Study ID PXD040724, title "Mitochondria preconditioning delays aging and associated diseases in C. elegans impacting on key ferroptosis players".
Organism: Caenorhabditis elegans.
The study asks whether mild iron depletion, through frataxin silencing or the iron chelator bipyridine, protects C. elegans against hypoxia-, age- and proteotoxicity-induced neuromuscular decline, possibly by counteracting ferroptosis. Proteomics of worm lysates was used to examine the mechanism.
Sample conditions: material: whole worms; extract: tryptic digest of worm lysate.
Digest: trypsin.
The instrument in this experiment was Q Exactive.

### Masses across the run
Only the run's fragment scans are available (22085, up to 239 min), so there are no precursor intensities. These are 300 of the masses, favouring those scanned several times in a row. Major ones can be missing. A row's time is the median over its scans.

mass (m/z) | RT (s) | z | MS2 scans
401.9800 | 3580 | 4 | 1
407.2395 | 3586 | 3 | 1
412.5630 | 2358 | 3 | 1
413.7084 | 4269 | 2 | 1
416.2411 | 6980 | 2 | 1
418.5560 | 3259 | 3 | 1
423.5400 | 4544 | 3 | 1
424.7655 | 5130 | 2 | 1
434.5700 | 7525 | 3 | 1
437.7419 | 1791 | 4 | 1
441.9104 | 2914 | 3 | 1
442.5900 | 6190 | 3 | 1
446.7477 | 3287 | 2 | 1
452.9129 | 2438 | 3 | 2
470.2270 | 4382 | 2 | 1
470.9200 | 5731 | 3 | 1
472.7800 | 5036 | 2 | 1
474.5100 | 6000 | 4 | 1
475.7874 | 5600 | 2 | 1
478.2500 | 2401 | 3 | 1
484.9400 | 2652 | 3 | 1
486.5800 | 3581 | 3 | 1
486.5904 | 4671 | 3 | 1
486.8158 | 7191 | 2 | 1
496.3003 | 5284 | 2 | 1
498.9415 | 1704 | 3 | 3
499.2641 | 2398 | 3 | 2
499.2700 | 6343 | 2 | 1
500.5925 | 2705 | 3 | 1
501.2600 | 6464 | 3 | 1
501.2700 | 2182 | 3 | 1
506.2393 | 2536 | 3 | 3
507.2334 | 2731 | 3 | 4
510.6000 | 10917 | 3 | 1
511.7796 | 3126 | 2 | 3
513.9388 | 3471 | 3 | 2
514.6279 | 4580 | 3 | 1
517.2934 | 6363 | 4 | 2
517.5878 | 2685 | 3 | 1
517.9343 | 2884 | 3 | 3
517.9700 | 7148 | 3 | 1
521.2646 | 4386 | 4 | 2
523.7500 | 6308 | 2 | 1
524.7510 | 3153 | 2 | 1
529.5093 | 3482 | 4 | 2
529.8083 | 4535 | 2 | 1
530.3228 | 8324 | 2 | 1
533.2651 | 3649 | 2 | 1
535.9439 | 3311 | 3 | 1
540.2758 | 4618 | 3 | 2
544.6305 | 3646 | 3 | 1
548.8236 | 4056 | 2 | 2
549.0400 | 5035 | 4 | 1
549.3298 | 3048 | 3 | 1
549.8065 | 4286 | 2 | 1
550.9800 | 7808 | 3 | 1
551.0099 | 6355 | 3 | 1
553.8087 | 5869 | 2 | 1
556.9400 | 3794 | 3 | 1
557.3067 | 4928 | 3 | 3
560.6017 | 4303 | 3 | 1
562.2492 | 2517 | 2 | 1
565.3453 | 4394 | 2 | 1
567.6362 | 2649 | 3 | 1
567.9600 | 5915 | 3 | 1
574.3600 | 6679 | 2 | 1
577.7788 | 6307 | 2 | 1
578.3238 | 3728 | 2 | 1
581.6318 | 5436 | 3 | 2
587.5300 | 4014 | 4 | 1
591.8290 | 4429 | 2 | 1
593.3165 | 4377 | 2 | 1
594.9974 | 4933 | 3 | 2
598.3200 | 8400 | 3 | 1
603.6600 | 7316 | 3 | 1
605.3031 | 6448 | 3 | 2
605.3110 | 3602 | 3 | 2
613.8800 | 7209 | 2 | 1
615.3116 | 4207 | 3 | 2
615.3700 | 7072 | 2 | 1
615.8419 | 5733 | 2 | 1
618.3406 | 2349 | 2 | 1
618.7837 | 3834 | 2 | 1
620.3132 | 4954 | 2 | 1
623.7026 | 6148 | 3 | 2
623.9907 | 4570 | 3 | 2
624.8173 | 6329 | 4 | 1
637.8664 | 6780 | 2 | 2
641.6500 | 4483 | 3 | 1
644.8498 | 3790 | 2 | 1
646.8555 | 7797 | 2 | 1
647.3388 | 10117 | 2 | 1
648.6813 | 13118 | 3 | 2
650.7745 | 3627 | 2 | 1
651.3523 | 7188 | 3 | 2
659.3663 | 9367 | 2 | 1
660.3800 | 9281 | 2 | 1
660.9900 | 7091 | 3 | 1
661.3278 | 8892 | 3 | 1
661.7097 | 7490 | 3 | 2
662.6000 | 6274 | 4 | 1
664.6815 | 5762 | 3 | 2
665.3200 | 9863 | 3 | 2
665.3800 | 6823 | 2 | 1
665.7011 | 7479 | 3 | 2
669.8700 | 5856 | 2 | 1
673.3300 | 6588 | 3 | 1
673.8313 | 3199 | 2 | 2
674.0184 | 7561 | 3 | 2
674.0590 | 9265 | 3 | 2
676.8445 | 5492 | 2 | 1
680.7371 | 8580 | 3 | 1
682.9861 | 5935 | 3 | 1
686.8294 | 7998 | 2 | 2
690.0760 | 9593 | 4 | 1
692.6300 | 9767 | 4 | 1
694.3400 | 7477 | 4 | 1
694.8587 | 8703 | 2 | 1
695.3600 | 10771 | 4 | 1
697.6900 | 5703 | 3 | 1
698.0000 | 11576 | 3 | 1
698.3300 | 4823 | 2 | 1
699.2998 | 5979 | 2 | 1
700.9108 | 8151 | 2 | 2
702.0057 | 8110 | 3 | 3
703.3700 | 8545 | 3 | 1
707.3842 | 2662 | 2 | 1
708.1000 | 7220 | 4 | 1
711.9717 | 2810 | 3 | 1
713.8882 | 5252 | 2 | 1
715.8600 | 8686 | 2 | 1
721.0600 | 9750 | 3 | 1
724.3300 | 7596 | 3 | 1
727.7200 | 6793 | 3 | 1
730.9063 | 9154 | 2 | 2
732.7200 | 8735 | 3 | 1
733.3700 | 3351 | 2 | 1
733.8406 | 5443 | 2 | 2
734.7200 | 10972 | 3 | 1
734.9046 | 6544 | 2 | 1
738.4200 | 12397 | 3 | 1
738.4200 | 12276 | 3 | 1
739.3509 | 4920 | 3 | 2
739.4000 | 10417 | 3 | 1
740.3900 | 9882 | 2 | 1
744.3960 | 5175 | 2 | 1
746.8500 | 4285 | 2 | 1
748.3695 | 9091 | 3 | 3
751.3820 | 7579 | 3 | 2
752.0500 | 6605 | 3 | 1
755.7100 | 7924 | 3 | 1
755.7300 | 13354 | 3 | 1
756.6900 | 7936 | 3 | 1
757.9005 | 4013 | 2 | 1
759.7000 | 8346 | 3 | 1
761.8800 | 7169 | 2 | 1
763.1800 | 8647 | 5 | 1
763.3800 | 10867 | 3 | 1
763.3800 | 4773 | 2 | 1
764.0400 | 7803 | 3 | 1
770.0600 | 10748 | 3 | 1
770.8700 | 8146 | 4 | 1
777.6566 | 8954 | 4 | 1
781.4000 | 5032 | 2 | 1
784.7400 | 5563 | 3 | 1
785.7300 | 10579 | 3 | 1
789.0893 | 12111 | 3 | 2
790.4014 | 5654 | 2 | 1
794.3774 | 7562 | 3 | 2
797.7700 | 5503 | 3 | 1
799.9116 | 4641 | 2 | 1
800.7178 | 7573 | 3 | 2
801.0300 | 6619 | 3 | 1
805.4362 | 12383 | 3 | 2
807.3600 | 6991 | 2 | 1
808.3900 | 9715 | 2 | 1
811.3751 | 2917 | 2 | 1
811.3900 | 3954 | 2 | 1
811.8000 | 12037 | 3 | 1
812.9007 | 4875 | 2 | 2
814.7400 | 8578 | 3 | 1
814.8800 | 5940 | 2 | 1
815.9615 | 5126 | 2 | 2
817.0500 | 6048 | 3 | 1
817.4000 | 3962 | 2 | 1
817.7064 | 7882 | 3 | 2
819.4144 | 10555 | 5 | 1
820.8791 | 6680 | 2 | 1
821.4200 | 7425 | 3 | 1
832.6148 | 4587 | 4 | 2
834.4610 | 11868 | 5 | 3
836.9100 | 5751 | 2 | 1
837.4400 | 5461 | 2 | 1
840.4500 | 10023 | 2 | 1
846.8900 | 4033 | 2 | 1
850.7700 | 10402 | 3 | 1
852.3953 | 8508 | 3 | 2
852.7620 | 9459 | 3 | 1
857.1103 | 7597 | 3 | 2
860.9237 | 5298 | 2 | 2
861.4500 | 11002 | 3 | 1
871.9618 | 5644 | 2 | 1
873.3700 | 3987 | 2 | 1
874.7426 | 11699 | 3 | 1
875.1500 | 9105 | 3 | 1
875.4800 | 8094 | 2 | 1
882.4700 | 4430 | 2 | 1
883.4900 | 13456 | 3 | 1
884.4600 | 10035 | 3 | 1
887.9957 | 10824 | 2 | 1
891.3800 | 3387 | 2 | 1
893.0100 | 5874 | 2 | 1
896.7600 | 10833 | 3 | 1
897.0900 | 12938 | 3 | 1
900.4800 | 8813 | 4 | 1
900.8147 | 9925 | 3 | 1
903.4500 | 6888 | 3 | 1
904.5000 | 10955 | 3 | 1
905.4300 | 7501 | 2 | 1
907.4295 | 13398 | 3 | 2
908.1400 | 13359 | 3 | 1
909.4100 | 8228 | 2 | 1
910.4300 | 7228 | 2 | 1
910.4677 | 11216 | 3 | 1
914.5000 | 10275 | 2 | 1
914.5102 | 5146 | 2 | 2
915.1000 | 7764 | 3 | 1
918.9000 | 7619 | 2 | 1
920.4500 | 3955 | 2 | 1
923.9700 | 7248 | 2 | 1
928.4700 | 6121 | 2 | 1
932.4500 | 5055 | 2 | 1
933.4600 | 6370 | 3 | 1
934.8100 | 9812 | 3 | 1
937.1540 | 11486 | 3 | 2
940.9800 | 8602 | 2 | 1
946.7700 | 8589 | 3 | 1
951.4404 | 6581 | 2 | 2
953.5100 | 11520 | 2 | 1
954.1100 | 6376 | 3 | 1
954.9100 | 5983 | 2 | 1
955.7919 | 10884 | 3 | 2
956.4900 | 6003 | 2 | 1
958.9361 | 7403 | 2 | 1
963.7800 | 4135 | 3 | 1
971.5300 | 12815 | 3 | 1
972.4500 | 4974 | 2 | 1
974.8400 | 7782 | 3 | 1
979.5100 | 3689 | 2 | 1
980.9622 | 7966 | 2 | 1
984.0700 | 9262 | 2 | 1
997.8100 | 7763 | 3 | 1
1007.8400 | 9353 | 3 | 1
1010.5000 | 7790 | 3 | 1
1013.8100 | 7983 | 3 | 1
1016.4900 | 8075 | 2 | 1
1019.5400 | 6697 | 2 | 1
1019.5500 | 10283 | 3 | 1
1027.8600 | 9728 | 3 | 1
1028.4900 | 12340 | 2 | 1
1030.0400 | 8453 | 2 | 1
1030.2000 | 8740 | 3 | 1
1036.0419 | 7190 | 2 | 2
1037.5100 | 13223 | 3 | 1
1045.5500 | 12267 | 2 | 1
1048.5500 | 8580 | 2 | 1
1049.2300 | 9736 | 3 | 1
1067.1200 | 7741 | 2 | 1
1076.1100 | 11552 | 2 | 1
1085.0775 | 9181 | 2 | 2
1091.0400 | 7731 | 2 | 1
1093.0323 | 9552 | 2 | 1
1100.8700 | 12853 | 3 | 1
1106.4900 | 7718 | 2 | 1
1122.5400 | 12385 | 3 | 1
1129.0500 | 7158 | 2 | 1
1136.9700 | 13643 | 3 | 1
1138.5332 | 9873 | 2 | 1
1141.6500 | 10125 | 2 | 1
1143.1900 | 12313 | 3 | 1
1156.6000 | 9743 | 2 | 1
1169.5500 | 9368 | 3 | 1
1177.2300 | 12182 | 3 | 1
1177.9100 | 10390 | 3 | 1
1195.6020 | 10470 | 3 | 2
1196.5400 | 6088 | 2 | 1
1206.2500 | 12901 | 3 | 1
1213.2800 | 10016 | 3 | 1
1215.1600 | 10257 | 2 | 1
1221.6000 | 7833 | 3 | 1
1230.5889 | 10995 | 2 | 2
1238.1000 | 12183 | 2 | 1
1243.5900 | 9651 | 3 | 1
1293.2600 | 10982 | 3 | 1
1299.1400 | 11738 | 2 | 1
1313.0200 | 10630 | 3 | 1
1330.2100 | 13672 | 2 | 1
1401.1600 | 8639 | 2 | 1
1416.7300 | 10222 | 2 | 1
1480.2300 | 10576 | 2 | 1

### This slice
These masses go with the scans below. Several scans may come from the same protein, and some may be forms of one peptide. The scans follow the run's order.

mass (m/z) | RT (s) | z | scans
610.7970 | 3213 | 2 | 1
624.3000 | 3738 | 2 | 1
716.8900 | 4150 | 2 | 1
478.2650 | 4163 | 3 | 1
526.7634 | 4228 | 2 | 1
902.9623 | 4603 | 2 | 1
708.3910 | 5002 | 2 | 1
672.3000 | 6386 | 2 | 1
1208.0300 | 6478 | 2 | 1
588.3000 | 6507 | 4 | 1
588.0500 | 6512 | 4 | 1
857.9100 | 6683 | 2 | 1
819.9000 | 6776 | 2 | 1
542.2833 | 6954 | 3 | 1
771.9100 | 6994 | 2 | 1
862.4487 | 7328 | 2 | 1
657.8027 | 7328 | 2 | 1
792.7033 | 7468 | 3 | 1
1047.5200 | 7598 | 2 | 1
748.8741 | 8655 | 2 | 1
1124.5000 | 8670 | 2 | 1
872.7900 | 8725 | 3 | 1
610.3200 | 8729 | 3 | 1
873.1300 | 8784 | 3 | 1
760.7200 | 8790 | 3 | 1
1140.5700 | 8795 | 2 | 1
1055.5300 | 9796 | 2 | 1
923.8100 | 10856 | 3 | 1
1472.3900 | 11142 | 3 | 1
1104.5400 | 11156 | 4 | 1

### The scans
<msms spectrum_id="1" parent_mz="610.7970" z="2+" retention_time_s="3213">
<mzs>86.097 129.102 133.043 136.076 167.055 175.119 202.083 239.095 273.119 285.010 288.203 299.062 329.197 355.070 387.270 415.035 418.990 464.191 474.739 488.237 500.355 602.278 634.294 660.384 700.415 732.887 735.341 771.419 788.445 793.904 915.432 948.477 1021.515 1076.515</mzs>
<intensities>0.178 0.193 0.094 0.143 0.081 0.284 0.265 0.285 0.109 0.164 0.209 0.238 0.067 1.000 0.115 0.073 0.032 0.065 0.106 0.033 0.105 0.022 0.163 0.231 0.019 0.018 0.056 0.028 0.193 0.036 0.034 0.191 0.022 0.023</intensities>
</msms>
Fragment annotation:
175.119	y1
202.083	b3
660.384	y5
288.203	y2
788.445	y6
948.477	y7
86.097	imm L/I
387.270	y3
273.119	b4
474.739	y7²⁺
500.355	y4
133.043	imm C(cam)
771.419	y6-NH3
602.278	p-NH3²⁺
Top hit: SGGAC[Carbamidomethyl]QC[Carbamidomethyl]LVLR
ID confidence: 99%
Not ruled out: none found
Protein: Uncharacterized protein ZK1307.1 (ZK1307.1, Q09359)

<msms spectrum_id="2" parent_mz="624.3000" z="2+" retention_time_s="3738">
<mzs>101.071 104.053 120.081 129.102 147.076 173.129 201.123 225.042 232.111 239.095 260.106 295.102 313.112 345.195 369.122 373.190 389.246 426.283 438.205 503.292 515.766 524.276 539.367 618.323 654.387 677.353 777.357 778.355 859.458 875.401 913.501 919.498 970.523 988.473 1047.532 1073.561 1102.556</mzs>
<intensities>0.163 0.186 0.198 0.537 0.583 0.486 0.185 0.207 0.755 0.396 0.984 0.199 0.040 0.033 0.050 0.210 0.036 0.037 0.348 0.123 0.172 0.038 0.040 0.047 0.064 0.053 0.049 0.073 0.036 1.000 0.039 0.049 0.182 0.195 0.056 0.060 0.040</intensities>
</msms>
Fragment annotation:
875.401	y7
260.106	b2
232.111	a2
438.205	y7²⁺
373.190	b3
503.292	y4
778.355	y6
618.323	y5
345.195	a3
Top hit: C[Carbamidomethyl]VIPC[Carbamidomethyl]DTNIR
ID confidence: 99%
Not ruled out: none found
Protein: Cytochrome c oxidase subunit 2 (ctc-2, P24894)

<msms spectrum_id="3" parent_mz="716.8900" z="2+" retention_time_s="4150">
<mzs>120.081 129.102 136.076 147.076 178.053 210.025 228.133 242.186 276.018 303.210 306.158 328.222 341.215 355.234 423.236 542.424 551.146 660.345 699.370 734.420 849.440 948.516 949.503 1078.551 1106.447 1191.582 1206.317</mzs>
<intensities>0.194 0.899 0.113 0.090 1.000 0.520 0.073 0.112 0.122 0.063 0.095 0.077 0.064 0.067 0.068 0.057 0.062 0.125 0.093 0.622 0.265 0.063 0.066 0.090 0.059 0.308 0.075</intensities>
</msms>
Fragment annotation:
734.420	y6
1191.582	y10
849.440	y7
120.081	imm F
660.345	y11²⁺
242.186	b2
699.370	b6
423.236	y3
948.516	y8
Top hit: IKNEVDPTLTFR
ID confidence: 99%
Not ruled out: none found
Protein: Succinate dehydrogenase [ubiquinone] iron-sulfur subunit, mitochondrial (sdhb-1, Q09545)

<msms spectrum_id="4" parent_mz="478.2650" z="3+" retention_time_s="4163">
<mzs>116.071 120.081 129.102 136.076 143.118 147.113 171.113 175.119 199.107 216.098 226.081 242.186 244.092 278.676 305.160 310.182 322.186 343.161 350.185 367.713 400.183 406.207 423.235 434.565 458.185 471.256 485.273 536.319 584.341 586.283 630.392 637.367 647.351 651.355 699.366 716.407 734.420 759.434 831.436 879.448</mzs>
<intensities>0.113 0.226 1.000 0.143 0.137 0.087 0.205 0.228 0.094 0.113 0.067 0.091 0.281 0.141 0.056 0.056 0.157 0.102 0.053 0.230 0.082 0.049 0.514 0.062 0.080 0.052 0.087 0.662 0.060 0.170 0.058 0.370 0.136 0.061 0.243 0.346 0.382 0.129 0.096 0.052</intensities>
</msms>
The same neutral mass as scan 3, in a different charge state and at about the same time. Shared peaks include that scan's b2, b6, y3 and y6.
Fragment annotation:
536.319	y4
423.235	y3
734.420	y6
637.367	y5
716.407	y6-H2O
244.092	internal NE
699.366	b6
367.713	y6²⁺
175.119	y1
120.081	imm F
171.113	internal PT-CO
322.186	y2
216.098	internal NE-CO
343.161	internal NEV
831.436	y7-H2O
199.107	internal PT
242.186	b2
485.273	b4
458.185	internal NEVD
226.081	internal NE-H2O
584.341	b5
310.182	y5-H2O²⁺
305.160	y2-NH3
350.185	b6²⁺
471.256	internal KNEV
406.207	y3-NH3
Top hit: IKNEVDPTLTFR
ID confidence: 98%
Not ruled out: none found
Protein: Succinate dehydrogenase [ubiquinone] iron-sulfur subunit, mitochondrial (sdhb-1, Q09545)

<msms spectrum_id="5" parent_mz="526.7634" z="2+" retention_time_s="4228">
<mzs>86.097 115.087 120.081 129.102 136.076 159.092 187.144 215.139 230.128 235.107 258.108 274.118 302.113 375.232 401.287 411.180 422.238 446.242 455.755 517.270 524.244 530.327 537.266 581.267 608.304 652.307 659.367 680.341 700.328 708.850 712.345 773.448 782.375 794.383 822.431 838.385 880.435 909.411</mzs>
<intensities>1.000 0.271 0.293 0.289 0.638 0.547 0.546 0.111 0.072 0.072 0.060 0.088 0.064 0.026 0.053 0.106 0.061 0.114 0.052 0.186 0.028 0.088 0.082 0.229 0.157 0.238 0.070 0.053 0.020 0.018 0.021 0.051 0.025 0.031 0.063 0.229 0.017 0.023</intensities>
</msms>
Fragment annotation:
86.097	imm L/I
136.076	imm Y
159.092	imm W
187.144	a2
652.307	y6
581.267	y5
838.385	y7
215.139	b2
411.180	y7-NH3²⁺
524.244	y4
Top hit: TLWAGYGER
ID confidence: 99%
Not ruled out: none found
Protein: Uncharacterized protein ZK1307.1 (ZK1307.1, Q09359)

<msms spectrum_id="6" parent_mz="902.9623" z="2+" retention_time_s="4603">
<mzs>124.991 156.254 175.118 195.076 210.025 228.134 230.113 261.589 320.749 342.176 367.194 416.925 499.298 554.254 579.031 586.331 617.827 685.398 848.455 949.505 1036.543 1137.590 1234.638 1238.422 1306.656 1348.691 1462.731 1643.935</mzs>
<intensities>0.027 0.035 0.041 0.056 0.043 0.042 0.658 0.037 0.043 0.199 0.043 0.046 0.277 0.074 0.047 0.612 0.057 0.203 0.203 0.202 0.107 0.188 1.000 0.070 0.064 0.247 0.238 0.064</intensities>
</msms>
Fragment annotation:
1234.638	y11
230.113	b2
586.331	y5
499.298	y4
1348.691	y12
1462.731	y13
848.455	y7
685.398	y6
949.505	y8
342.176	internal INN
1137.590	y10
1036.543	y9
554.254	b5-NH3
617.827	y11²⁺
228.134	internal IN
175.118	y1
Top hit: TQINNPTSTYVSPNLR
ID confidence: 99%
Not ruled out: none found
Protein: MD-2-related lipid-recognition domain-containing protein (CELE_F42A10.7, Q20312)

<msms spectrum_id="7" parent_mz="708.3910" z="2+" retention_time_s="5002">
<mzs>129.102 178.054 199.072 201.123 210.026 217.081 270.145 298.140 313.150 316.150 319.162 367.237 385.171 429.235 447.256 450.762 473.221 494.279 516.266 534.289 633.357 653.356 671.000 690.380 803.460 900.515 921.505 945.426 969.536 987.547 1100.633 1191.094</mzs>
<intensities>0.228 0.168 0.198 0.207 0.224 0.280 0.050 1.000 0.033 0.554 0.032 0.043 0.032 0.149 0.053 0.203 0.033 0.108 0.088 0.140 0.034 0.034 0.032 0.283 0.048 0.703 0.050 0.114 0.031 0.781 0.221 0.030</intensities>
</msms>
Fragment annotation:
298.140	b3-H2O
987.547	y10
900.515	y9
316.150	b3
690.380	y7
217.081	b2
129.102	y1-H2O
1100.633	y11
201.123	internal TV
450.762	y9²⁺
199.072	b2-H2O
429.235	b4
534.289	y5
494.279	y10²⁺
516.266	b5
447.256	y4
803.460	y8
367.237	internal PIGV
633.357	y6
Top hit: DTVISPIGVSQATK
ID confidence: 99%
Not ruled out: none found
Protein: Uncharacterized protein ZK1307.1 (ZK1307.1, Q09359)

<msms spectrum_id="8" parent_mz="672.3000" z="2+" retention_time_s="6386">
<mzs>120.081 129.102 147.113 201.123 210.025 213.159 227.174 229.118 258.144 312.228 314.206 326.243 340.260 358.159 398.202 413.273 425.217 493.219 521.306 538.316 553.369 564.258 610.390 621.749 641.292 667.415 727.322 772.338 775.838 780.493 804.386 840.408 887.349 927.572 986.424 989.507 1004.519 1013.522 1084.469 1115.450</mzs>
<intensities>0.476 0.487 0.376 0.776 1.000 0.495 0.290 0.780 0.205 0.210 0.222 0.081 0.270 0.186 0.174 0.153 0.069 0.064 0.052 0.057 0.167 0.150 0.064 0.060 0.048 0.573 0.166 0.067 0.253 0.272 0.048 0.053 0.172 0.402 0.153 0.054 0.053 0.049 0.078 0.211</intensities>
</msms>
Fragment annotation:
229.118	b2
201.123	a2
129.102	y1-H2O
120.081	imm F
147.113	y1
1115.450	y9
358.159	b3
887.349	y7
986.424	y8
425.217	y3
772.338	y6
641.292	y5
Top hit: VEEVDMSEFMK
ID confidence: 99%
Not ruled out: none found
Protein: Uncharacterized protein ZK1307.1 (ZK1307.1, Q09359)

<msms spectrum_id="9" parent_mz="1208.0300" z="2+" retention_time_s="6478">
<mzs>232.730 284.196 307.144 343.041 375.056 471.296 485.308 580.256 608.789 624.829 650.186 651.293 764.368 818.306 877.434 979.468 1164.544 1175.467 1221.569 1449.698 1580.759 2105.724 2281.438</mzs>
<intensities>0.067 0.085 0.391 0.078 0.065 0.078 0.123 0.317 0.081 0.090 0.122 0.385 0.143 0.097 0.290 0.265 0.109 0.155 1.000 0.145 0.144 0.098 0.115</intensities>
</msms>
Fragment annotation:
1221.569	y11
307.144	y2
651.293	y5
580.256	y4
979.468	y8
1175.467	b11-H2O
1164.544	y10
Top hit: EGIC[Carbamidomethyl]GSC[Carbamidomethyl]AMNIGGQNTLAC[Carbamidomethyl]IC[Carbamidomethyl]K selected as M+1
ID confidence: 80%
Not ruled out: EGIC[Carbamidomethyl]GSC[Carbamidomethyl]AMN[Deamidated]IGGQNTLAC[Carbamidomethyl]IC[Carbamidomethyl]K 5%
The extra dalton could be deamidation or an isotope peak.
Protein: Succinate dehydrogenase [ubiquinone] iron-sulfur subunit, mitochondrial (sdhb-1, Q09545)

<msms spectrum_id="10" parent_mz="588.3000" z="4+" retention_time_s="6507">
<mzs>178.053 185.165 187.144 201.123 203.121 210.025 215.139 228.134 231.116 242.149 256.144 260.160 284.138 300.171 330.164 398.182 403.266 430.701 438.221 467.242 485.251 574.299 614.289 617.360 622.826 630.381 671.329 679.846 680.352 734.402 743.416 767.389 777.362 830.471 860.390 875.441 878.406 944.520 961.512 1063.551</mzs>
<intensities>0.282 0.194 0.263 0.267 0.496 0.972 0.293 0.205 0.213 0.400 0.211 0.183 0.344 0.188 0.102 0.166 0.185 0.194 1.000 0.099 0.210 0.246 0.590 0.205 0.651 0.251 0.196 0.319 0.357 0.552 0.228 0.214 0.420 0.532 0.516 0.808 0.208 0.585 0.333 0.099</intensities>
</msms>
Fragment annotation:
622.826	y11²⁺
614.289	b5
830.471	y8
860.390	b7-H2O
777.362	b6
680.352	y12²⁺ isotope
961.512	y9
679.846	y12²⁺
574.299	y10²⁺
485.251	b4
878.406	b7
617.360	y5
671.329	y12-NH3²⁺
430.701	b7-H2O²⁺
403.266	y3
398.182	internal NPW
330.164	internal TVE
467.242	b4-H2O
Top hit: HFTVEYTINPWMGGVVDKQK selected as M+1
ID confidence: 98%
Not ruled out: none found
Protein: Uncharacterized protein ZK1307.1 (ZK1307.1, Q09359)

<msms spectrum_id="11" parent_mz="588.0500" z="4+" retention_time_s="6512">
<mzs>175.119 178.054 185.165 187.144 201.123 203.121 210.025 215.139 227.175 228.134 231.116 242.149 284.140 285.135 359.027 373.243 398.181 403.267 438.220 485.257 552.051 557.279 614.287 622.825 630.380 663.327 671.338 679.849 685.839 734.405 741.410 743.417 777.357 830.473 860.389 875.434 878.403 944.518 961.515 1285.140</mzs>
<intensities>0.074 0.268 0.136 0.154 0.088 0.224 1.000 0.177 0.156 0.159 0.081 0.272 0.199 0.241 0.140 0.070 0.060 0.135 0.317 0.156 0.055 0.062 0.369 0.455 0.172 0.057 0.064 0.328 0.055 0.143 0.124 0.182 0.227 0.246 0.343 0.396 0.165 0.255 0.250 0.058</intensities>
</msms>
Fragment annotation:
622.825	y11²⁺
614.287	b5
860.389	b7-H2O
679.849	y12²⁺
961.515	y9
830.473	y8
285.135	b2
777.357	b6
878.403	b7
485.257	b4
403.267	y3
671.338	y12-NH3²⁺
398.181	internal NPW
Top hit: HFTVEYTINPWMGGVVDKQK
ID confidence: 99%
Not ruled out: none found
Protein: Uncharacterized protein ZK1307.1 (ZK1307.1, Q09359)

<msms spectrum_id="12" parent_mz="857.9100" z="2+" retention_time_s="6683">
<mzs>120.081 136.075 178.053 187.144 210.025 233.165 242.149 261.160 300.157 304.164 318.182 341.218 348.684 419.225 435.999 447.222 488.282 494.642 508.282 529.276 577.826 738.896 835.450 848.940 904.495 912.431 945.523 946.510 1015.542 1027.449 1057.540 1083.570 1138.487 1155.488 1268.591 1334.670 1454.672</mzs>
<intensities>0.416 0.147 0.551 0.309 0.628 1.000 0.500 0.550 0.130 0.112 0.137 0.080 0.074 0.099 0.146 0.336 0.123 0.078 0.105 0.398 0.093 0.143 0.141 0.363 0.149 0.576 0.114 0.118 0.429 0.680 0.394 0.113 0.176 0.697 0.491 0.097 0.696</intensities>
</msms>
Fragment annotation:
233.165	a2
1155.488	y9
1454.672	y12
1027.449	y8
912.431	y7
261.160	b2
242.149	internal IQ
1268.591	y10
120.081	imm F
447.222	b4
1138.487	y9-NH3
136.075	imm Y
318.182	b3
300.157	internal IGE
488.282	y4
304.164	y2
Top hit: FIGEIQDC[Carbamidomethyl]YTALER
ID confidence: 99%
Not ruled out: none found
Protein: Delta(3,5)-Delta(2,4)-dienoyl-CoA isomerase, mitochondrial (CELE_Y25C1A.13, Q9TYL2)

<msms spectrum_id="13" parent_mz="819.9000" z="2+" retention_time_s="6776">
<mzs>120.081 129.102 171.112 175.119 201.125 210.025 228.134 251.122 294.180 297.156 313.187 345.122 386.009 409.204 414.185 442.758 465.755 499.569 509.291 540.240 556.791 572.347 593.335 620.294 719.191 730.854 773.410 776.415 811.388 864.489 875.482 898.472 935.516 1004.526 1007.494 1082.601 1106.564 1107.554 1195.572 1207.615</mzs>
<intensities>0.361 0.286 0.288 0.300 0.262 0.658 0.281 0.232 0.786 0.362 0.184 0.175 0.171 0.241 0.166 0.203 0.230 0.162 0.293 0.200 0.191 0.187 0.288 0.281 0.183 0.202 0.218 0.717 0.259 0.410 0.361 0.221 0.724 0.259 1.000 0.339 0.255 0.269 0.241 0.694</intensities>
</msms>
Fragment annotation:
1007.494	y8
294.180	y2
1207.615	y10
120.081	imm F
171.112	b2
593.335	y5
129.102	y1-H2O
811.388	p-NH3²⁺
1106.564	y9
409.204	y3
414.185	b4-H2O
Top hit: VATC[Carbamidomethyl]TVNNWALDFK
ID confidence: 99%
Not ruled out: none found
Protein: Glutamine-dependent NAD(+) synthetase (qns-1, Q9XXK6)

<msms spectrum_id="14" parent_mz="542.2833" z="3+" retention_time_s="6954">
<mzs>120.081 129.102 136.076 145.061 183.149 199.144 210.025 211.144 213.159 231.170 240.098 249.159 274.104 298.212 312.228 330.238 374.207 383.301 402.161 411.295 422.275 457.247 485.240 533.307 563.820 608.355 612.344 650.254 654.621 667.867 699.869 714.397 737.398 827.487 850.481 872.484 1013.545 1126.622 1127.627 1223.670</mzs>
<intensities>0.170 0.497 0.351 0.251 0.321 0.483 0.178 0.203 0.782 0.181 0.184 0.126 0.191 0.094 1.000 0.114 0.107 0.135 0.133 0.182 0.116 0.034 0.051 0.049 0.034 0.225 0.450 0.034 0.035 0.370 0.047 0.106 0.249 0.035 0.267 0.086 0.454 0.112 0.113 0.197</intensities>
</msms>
Fragment annotation:
129.102	y1-H2O
1013.545	y7
612.344	y9²⁺
136.076	imm Y
183.149	internal PL-CO
850.481	y6
145.061	b2
737.398	y5
608.355	y4
211.144	internal PL
274.104	b3
120.081	imm F
402.161	b4
422.275	y3
1127.627	y8 isotope
1126.622	y8
374.207	internal PLY
563.820	y8²⁺
Top hit: SGEQPLYLEWFKK
ID confidence: 99%
Not ruled out: none found
Protein: Uncharacterized protein ZK1307.1 (ZK1307.1, Q09359)

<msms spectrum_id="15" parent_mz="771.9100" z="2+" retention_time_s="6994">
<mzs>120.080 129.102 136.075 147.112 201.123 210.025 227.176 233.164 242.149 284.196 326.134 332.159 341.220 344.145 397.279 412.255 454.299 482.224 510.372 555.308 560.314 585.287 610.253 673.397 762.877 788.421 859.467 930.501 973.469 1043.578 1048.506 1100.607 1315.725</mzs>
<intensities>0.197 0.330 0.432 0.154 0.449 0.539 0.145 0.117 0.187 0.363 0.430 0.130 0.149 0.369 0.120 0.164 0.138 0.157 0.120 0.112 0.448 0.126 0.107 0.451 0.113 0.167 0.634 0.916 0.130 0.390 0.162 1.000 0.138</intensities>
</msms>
Fragment annotation:
1100.607	y11
930.501	y9
859.467	y8
673.397	y6
201.123	a2
560.314	y5
326.134	b3-H2O
1043.578	y10
344.145	b3
242.149	internal GLA
788.421	y7
482.224	b5-H2O
341.220	internal VGLA
Top hit: EVDVGLAADIGTLNR
ID confidence: 99%
Not ruled out: none found
Protein: Delta(3,5)-Delta(2,4)-dienoyl-CoA isomerase, mitochondrial (CELE_Y25C1A.13, Q9TYL2)

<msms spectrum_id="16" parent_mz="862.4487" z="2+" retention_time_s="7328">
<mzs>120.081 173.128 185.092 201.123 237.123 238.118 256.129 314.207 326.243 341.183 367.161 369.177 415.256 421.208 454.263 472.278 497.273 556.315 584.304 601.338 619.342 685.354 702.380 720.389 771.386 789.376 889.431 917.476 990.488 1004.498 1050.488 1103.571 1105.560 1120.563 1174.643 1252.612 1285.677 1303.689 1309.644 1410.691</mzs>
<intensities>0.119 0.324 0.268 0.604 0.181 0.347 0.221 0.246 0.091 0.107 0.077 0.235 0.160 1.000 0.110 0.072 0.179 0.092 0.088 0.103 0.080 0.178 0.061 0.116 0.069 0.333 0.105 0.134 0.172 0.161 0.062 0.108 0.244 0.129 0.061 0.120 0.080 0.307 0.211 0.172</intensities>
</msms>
Fragment annotation:
421.208	y4
201.123	b2
238.118	internal PSA-H2O
789.376	y8
173.128	a2
1303.689	b13
185.092	internal PS
314.207	b3
1105.560	y11
369.177	internal PAAE
256.129	internal PSA
1309.644	y13
237.123	y2
1410.691	y14
1004.498	y10
415.256	b4
917.476	y9
1252.612	y12
120.081	imm F
720.389	b7
454.263	b5-H2O
601.338	b6-H2O
619.342	b6
1285.677	b13-H2O
472.278	b5
771.386	b16-NH3²⁺
1174.643	b12
702.380	b7-H2O
Top hit: SLLTGFTSKPAAEPSAF
ID confidence: 99%
Not ruled out: none found
Protein: Succinate dehydrogenase [ubiquinone] iron-sulfur subunit, mitochondrial (sdhb-1, Q09545)

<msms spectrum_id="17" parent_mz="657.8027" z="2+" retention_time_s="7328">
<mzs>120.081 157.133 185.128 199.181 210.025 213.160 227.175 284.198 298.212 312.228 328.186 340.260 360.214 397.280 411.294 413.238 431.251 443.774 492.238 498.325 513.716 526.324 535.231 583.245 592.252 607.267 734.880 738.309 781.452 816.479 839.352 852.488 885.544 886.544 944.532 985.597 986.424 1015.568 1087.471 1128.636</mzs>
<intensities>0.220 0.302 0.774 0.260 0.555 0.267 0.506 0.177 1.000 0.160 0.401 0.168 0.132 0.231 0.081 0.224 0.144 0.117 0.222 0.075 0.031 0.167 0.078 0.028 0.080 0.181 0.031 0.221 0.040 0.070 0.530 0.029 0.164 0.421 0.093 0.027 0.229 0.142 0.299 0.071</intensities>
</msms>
Fragment annotation:
839.352	y6
1087.471	y8
986.424	y7
492.238	y3
738.309	y5
120.081	imm F
607.267	y4
592.252	y9-H2O²⁺
535.231	y8-H2O²⁺
Top hit: LNTFTMDMWR
ID confidence: 99%
Not ruled out: none found
Protein: Delta(3,5)-Delta(2,4)-dienoyl-CoA isomerase, mitochondrial (CELE_Y25C1A.13, Q9TYL2)

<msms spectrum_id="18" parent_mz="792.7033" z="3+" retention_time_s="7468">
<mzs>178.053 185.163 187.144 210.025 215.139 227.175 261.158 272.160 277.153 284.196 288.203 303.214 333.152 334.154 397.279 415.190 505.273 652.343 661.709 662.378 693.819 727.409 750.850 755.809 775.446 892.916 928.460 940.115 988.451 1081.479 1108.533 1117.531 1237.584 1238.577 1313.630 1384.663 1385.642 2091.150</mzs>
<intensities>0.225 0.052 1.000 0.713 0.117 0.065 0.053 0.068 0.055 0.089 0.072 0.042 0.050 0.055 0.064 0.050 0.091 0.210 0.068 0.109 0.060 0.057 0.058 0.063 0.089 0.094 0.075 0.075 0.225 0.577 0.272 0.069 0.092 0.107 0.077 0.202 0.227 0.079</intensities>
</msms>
Fragment annotation:
187.144	a2
1081.479	y20²⁺
1108.533	y11
988.451	y18²⁺
652.343	y5
1384.663	y13
215.139	b2
1238.577	y12 isotope
1237.584	y12
505.273	y4
272.160	b3
261.158	internal IF
303.214	y2
Top hit: TIGEGYEEIFEGGGDAVFSDRK
ID confidence: 90%
Not ruled out: none found
Protein: Uncharacterized protein ZK1307.1 (ZK1307.1, Q09359)

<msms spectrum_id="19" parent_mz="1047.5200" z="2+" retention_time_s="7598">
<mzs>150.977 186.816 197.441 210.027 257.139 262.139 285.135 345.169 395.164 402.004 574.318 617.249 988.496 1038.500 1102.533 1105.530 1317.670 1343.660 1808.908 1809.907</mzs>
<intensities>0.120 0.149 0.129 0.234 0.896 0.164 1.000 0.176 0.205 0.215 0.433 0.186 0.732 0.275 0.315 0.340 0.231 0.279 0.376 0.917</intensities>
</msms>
Fragment annotation:
285.135	b2
257.139	a2
988.496	y9
574.318	y6
1105.530	b9
1102.533	y10
1038.500	p-NH3²⁺
262.139	y2
Top hit: HFTVEYTINPWMGGVVDK selected as M+1
ID confidence: 90%
Not ruled out: none found
Protein: Uncharacterized protein ZK1307.1 (ZK1307.1, Q09359)

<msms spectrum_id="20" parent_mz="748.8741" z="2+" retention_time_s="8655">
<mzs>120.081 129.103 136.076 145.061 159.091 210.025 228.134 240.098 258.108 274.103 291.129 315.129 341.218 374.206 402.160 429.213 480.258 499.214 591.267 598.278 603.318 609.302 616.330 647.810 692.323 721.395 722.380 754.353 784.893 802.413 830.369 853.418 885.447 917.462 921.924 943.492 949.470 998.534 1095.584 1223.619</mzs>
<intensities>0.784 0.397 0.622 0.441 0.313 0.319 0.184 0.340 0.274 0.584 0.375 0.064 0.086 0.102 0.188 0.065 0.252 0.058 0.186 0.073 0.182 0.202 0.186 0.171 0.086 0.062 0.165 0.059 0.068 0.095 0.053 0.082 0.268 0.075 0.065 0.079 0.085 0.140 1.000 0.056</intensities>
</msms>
Against scan 14, the neutral mass is about 128.09 Da lighter. Shared peaks include scan 14's b2, b3 and b4. Shifted by that mass: that scan's y4 to 480.258 (y3 here), y5 to 609.302 (y4 here), y6 to 722.380 (y5 here), y7 to 885.447 (y6 here), y8 to 998.534 (y7 here).
Fragment annotation:
1095.584	y8
120.081	imm F
136.076	imm Y
274.103	b3
145.061	b2
129.103	y1-H2O
240.098	internal EQ-H2O
159.091	imm W
258.108	internal EQ
885.447	y6
480.258	y3
609.302	y4
402.160	b4
616.330	internal PLYLE
603.318	y9-H2O²⁺
722.380	y5
998.534	y7
374.206	internal PLY
802.413	internal PLYLEW
429.213	internal LEW
315.129	internal GEQ
499.214	b5
Top hit: SGEQPLYLEWFK
ID confidence: 99%
Not ruled out: none found
Protein: Uncharacterized protein ZK1307.1 (ZK1307.1, Q09359)

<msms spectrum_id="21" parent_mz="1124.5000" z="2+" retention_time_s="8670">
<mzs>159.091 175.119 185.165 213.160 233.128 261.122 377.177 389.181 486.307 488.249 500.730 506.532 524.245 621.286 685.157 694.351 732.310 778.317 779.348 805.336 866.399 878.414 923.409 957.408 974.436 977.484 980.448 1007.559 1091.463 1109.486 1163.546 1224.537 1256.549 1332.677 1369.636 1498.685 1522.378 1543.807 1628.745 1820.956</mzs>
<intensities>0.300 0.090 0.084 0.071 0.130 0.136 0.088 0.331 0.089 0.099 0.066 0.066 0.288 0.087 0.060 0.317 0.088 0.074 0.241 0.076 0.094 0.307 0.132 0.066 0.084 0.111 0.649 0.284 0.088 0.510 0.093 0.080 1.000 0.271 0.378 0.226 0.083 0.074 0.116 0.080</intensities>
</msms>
Against scan 18, the neutral mass is about 128.10 Da lighter. Moved by the same mass: scan 18's y4 to 377.177 (y3 here), y5 to 524.245 (y4 here), y11 to 980.448 (y10 here), y12 to 1109.486 (y11 here), y13 to 1256.549 (y12 here).
Fragment annotation:
1256.549	y12
980.448	y10
1109.486	y11
1369.636	y13
694.351	y6
524.245	y4
1498.685	y14
923.409	y9
866.399	y8
175.119	y1
1091.463	y11-H2O
732.310	b7-H2O
377.177	y3
621.286	b6
974.436	b9-H2O
Top hit: TIGEGYEEIFEGGGDAVFSDR
ID confidence: 99%
Not ruled out: none found
Protein: Uncharacterized protein ZK1307.1 (ZK1307.1, Q09359)

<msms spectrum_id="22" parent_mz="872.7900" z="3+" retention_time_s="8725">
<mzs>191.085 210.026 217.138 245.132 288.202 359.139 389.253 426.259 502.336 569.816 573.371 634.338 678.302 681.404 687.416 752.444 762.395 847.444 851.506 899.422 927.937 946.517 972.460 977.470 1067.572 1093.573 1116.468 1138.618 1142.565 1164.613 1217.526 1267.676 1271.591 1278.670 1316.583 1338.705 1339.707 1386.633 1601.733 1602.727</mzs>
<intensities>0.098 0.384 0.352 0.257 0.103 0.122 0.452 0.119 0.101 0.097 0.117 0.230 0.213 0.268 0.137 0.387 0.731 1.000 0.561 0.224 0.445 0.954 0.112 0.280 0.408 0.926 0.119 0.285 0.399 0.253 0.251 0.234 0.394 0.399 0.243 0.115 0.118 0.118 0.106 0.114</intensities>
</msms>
Fragment annotation:
847.444	y7
946.517	y8
1093.573	y9
762.395	b15²⁺
851.506	b8
389.253	y3
1067.572	b10
1278.670	y11
752.444	b7
1138.618	b11
681.404	b6
1164.613	y10
1267.676	b12
634.338	b12²⁺
687.416	y6
426.259	b8²⁺
1339.707	b13 isotope
573.371	y5
1338.705	b13
288.202	y2
502.336	y4
569.816	b11²⁺
Top hit: RLPNSIAVSEAEANAFVC[Carbamidomethyl]NAITIR
ID confidence: 99%
Not ruled out: none found
Protein: Uncharacterized protein ZK1307.1 (ZK1307.1, Q09359)

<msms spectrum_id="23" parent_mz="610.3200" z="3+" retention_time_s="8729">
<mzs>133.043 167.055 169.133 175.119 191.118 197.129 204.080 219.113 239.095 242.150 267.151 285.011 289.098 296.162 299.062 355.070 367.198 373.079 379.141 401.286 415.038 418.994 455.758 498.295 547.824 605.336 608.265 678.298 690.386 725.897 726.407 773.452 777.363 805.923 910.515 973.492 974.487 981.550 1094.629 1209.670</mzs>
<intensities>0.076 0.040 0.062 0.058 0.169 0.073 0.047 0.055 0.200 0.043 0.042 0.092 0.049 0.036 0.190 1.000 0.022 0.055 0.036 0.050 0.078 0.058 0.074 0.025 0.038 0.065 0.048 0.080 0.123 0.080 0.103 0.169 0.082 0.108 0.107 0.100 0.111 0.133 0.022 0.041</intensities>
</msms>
Fragment annotation:
773.452	y7
191.118	a2
981.550	y9
690.386	y13²⁺
805.923	y15²⁺
910.515	y8
725.897	y14²⁺
133.043	imm C(cam)
455.758	y8²⁺
605.336	y11²⁺
175.119	y1
219.113	b2
401.286	y3
289.098	internal C[Carbamidomethyl]AG
242.150	internal AGI
1209.670	y11
547.824	y10²⁺
379.141	b3
498.295	y4-H2O
1094.629	y10
Top hit: AFC[Carbamidomethyl]AGIDIAHGLSDILR
ID confidence: 99%
Not ruled out: none found
Protein: Delta(3,5)-Delta(2,4)-dienoyl-CoA isomerase, mitochondrial (CELE_Y25C1A.13, Q9TYL2)

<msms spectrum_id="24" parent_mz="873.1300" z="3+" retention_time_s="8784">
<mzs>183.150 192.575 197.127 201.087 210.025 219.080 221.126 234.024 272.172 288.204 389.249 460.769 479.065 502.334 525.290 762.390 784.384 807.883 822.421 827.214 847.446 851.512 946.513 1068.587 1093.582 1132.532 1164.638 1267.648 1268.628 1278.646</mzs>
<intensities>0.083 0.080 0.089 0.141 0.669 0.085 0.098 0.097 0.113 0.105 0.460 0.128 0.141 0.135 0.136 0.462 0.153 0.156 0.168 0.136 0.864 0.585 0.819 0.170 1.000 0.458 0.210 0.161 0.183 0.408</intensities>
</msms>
Fragment annotation:
1093.582	y9
847.446	y7
946.513	y8
851.512	b8
762.390	b15²⁺
389.249	y3
1278.646	y11
1164.638	y10
1267.648	b12
201.087	internal EA
525.290	b10-H2O²⁺
502.334	y4
460.769	b9-H2O²⁺
288.204	y2
Top hit: RLPNSIAVSEAEANAFVC[Carbamidomethyl]NAITIR selected as M+1
ID confidence: 90%
Not ruled out: none found
Protein: Uncharacterized protein ZK1307.1 (ZK1307.1, Q09359)

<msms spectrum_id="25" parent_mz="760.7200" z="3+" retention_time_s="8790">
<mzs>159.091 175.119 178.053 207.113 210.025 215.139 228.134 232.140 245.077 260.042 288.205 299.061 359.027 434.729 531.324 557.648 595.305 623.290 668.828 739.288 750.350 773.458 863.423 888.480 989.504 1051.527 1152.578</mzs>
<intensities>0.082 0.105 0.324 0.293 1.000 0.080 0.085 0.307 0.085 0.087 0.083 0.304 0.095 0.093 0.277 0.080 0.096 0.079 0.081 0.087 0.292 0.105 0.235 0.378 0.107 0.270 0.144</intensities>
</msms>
Fragment annotation:
888.480	y8
232.140	y2
531.324	y5
1051.527	y9
1152.578	y10
773.458	y7
175.119	y1
Top hit: VAQTDEAEIGLTYDELSVIGR selected as M+1
ID confidence: 90%
Not ruled out: none found
Protein: Glutamine-dependent NAD(+) synthetase (qns-1, Q9XXK6)

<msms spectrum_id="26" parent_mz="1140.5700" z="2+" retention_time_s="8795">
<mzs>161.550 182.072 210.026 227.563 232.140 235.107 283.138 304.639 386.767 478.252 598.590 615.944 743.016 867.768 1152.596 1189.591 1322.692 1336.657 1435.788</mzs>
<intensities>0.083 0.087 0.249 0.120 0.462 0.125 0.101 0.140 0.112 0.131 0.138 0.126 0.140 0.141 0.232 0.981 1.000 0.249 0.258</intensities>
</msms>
Fragment annotation:
1322.692	y12
232.140	y2
1435.788	y13
1152.596	y10
Top hit: VAQTDEAEIGLTYDELSVIGR selected as M+1
ID confidence: 55%
Not ruled out: VAQ[Deamidated]TDEAEIGLTYDELSVIGR 5%
The extra dalton could be deamidation or an isotope peak.
Protein: Glutamine-dependent NAD(+) synthetase (qns-1, Q9XXK6), if the peptide is right

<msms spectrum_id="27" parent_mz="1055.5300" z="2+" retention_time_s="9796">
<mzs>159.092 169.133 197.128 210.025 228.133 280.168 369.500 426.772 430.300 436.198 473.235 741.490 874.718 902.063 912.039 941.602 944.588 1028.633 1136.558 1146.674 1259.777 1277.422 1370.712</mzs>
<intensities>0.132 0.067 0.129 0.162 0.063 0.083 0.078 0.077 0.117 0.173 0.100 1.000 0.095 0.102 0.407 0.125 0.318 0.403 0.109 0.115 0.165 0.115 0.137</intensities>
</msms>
Fragment annotation:
741.490	y7
1028.633	y10
159.092	imm W
941.602	y9
430.300	y4
Top hit: YGGWNGC[Carbamidomethyl]TWSSIPTLGLLK
ID confidence: 60%
Not ruled out: none found
Protein: MD-2-related lipid-recognition domain-containing protein (CELE_F42A10.7, Q20312), if the peptide is right

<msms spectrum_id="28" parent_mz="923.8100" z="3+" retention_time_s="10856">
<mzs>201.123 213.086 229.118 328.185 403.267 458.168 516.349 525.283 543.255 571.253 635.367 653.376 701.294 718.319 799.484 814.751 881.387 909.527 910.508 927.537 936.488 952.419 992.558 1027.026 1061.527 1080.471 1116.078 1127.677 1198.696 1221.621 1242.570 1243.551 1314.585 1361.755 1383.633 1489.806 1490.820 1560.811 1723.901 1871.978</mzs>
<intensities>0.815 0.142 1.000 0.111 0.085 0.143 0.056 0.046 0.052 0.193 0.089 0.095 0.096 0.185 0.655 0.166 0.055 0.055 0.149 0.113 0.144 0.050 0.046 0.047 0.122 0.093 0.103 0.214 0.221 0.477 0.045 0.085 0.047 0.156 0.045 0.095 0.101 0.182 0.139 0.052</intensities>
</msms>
Fragment annotation:
229.118	b2
201.123	a2
799.484	y6
1221.621	y20²⁺
1198.696	y10
1127.677	y9
1361.755	y11
910.508	y7-NH3
213.086	internal PD
1723.901	y14
927.537	y7
328.185	b3
1490.820	y12 isotope
653.376	internal PWIQK
1489.806	y12
403.267	y3
516.349	y4
525.283	internal IQPW
Top hit: DLVPDMN[Deamidated]LFYAQYASIQPWIQKK
ID confidence: 40%
Not ruled out: DLVPDMNLFYAQ[Deamidated]YASIQPWIQKK 40%; DLVPDMNLFYAQYASIQPWIQKK selected as M+1 10%
The extra dalton could be deamidation or an isotope peak.
Protein: Succinate dehydrogenase [ubiquinone] iron-sulfur subunit, mitochondrial (sdhb-1, Q09545)

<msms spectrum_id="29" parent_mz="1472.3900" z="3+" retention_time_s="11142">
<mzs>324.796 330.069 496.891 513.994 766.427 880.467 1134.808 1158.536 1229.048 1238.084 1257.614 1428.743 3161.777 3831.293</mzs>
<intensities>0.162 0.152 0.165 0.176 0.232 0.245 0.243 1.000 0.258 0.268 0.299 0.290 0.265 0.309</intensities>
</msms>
Fragment annotation:
1158.536	y9
1257.614	y10
1238.084	y21²⁺
880.467	y7
Top hit: SAIENAGVPVLTMEQTEGLPDQVFVC[Carbamidomethyl]N[Deamidated]SGLVYDDQVYLSR
ID confidence: 35%
Not ruled out: SAIENAGVPVLTMEQTEGLPDQVFVC[Carbamidomethyl]NSGLVYDDQVYLSR selected as M+1 15%; SAIENAGVPVLTMEQTEGLPDQ[Deamidated]VFVC[Carbamidomethyl]NSGLVYDDQVYLSR 10%
The extra dalton could be deamidation or an isotope peak.
Protein: Uncharacterized protein ZK1307.1 (ZK1307.1, Q09359), if the peptide is right

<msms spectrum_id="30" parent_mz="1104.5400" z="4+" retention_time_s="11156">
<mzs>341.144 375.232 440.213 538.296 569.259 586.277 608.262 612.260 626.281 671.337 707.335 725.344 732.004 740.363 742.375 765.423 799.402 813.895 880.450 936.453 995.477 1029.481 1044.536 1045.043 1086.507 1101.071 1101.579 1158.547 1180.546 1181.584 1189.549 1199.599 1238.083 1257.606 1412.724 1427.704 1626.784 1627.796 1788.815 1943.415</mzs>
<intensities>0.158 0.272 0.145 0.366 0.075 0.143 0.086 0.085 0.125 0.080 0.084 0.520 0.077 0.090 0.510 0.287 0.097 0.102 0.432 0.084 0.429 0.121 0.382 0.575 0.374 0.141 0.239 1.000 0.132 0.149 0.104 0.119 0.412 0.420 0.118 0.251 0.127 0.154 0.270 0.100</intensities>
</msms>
Fragment annotation:
1158.547	y9
725.344	b8-NH3
742.375	b8
880.450	y7
995.477	y8
1257.606	y10
538.296	y4
765.423	y6
375.232	y3
1788.815	y15
1427.704	y12
341.144	internal PDQ
440.213	internal PDQV
586.277	b6
1180.546	y20-NH3²⁺
626.281	b7-NH3
1412.724	b14
671.337	internal PVLTME
569.259	b6-NH3
Top hit: SAIENAGVPVLTMEQTEGLPDQVFVC[Carbamidomethyl]NSGLVYDDQVYLSR selected as M+1
ID confidence: 45%
Not ruled out: SAIENAGVPVLTMEQTEGLPDQ[Deamidated]VFVC[Carbamidomethyl]NSGLVYDDQVYLSR 40%
The extra dalton could be deamidation or an isotope peak.
Protein: Uncharacterized protein ZK1307.1 (ZK1307.1, Q09359)

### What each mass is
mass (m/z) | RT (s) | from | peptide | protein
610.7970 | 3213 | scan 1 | SGGAC[Carbamidomethyl]QC[Carbamidomethyl]LVLR | ZK1307.1
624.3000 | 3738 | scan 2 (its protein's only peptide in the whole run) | C[Carbamidomethyl]VIPC[Carbamidomethyl]DTNIR | ctc-2 (rests on one peptide)
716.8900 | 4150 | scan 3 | IKNEVDPTLTFR | sdhb-1
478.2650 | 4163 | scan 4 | IKNEVDPTLTFR | sdhb-1
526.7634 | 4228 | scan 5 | TLWAGYGER | ZK1307.1
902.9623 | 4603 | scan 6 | TQINNPTSTYVSPNLR | MD-2-related lipid-recognition domain-containing protein (Q20312)
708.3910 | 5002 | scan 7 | DTVISPIGVSQATK | ZK1307.1
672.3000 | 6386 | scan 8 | VEEVDMSEFMK | ZK1307.1
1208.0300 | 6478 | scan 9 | EGIC[Carbamidomethyl]GSC[Carbamidomethyl]AMNIGGQNTLAC[Carbamidomethyl]IC[Carbamidomethyl]K selected as M+1 (uncertain) | sdhb-1
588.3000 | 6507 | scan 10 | HFTVEYTINPWMGGVVDKQK selected as M+1 | ZK1307.1
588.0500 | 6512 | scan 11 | HFTVEYTINPWMGGVVDKQK | ZK1307.1
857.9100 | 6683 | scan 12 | FIGEIQDC[Carbamidomethyl]YTALER | Delta(3,5)-Delta(2,4)-dienoyl-CoA isomerase, mitochondrial (Q9TYL2)
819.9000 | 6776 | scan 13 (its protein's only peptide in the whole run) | VATC[Carbamidomethyl]TVNNWALDFK | qns-1 (rests on one peptide)
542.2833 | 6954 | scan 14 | SGEQPLYLEWFKK | ZK1307.1
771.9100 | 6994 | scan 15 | EVDVGLAADIGTLNR | Delta(3,5)-Delta(2,4)-dienoyl-CoA isomerase, mitochondrial (Q9TYL2)
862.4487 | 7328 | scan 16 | SLLTGFTSKPAAEPSAF | sdhb-1
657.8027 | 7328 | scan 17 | LNTFTMDMWR | Delta(3,5)-Delta(2,4)-dienoyl-CoA isomerase, mitochondrial (Q9TYL2)
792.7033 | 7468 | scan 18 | TIGEGYEEIFEGGGDAVFSDRK | ZK1307.1
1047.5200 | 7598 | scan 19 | HFTVEYTINPWMGGVVDK selected as M+1 | ZK1307.1
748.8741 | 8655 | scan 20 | SGEQPLYLEWFK | ZK1307.1
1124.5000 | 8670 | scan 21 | TIGEGYEEIFEGGGDAVFSDR | ZK1307.1
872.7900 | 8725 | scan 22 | RLPNSIAVSEAEANAFVC[Carbamidomethyl]NAITIR | ZK1307.1
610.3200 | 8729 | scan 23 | AFC[Carbamidomethyl]AGIDIAHGLSDILR | Delta(3,5)-Delta(2,4)-dienoyl-CoA isomerase, mitochondrial (Q9TYL2)
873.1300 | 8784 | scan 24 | RLPNSIAVSEAEANAFVC[Carbamidomethyl]NAITIR selected as M+1 | ZK1307.1
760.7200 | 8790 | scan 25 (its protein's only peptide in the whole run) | VAQTDEAEIGLTYDELSVIGR selected as M+1 | qns-1 (rests on one peptide)
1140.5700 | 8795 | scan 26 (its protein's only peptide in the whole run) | VAQTDEAEIGLTYDELSVIGR selected as M+1 (uncertain) | qns-1, if the peptide is right (rests on one peptide)
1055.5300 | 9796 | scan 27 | YGGWNGC[Carbamidomethyl]TWSSIPTLGLLK (uncertain) | MD-2-related lipid-recognition domain-containing protein (Q20312), if the peptide is right
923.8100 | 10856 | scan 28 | DLVPDMN[Deamidated]LFYAQYASIQPWIQKK (uncertain) | sdhb-1
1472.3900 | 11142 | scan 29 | SAIENAGVPVLTMEQTEGLPDQVFVC[Carbamidomethyl]N[Deamidated]SGLVYDDQVYLSR (only a guess) | ZK1307.1, if the peptide is right
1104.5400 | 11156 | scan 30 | SAIENAGVPVLTMEQTEGLPDQVFVC[Carbamidomethyl]NSGLVYDDQVYLSR selected as M+1 (uncertain) | ZK1307.1

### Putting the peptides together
- Scans 1, 5, 7, 8, 10, 11, 14, 18, 19, 20, 21, 22, 24 and 30: 12 peptides of Uncharacterized protein ZK1307.1 (ZK1307.1, Q09359). These scans cover residues 27-46, 56-95, 102-114, 119-149, 209-246 and 256-277 of its 279 residues. Scan 29 may belong here too.
- Scans 3, 4, 9, 16 and 28: 4 peptides of Succinate dehydrogenase [ubiquinone] iron-sulfur subunit, mitochondrial (sdhb-1, Q09545). These scans cover residues 93-104, 109-130, 152-174 and 282-298 of its 298 residues.
- Scans 12, 15, 17 and 23: 4 peptides of Delta(3,5)-Delta(2,4)-dienoyl-CoA isomerase, mitochondrial (CELE_Y25C1A.13, Q9TYL2). These scans cover residues 47-56, 82-98, 117-130 and 169-183 of its 297 residues.
- Scans 13 and 25: 2 peptides of Glutamine-dependent NAD(+) synthetase (qns-1, Q9XXK6). These scans cover residues 10-23 and 588-608 of its 703 residues. Scan 26 may belong here too.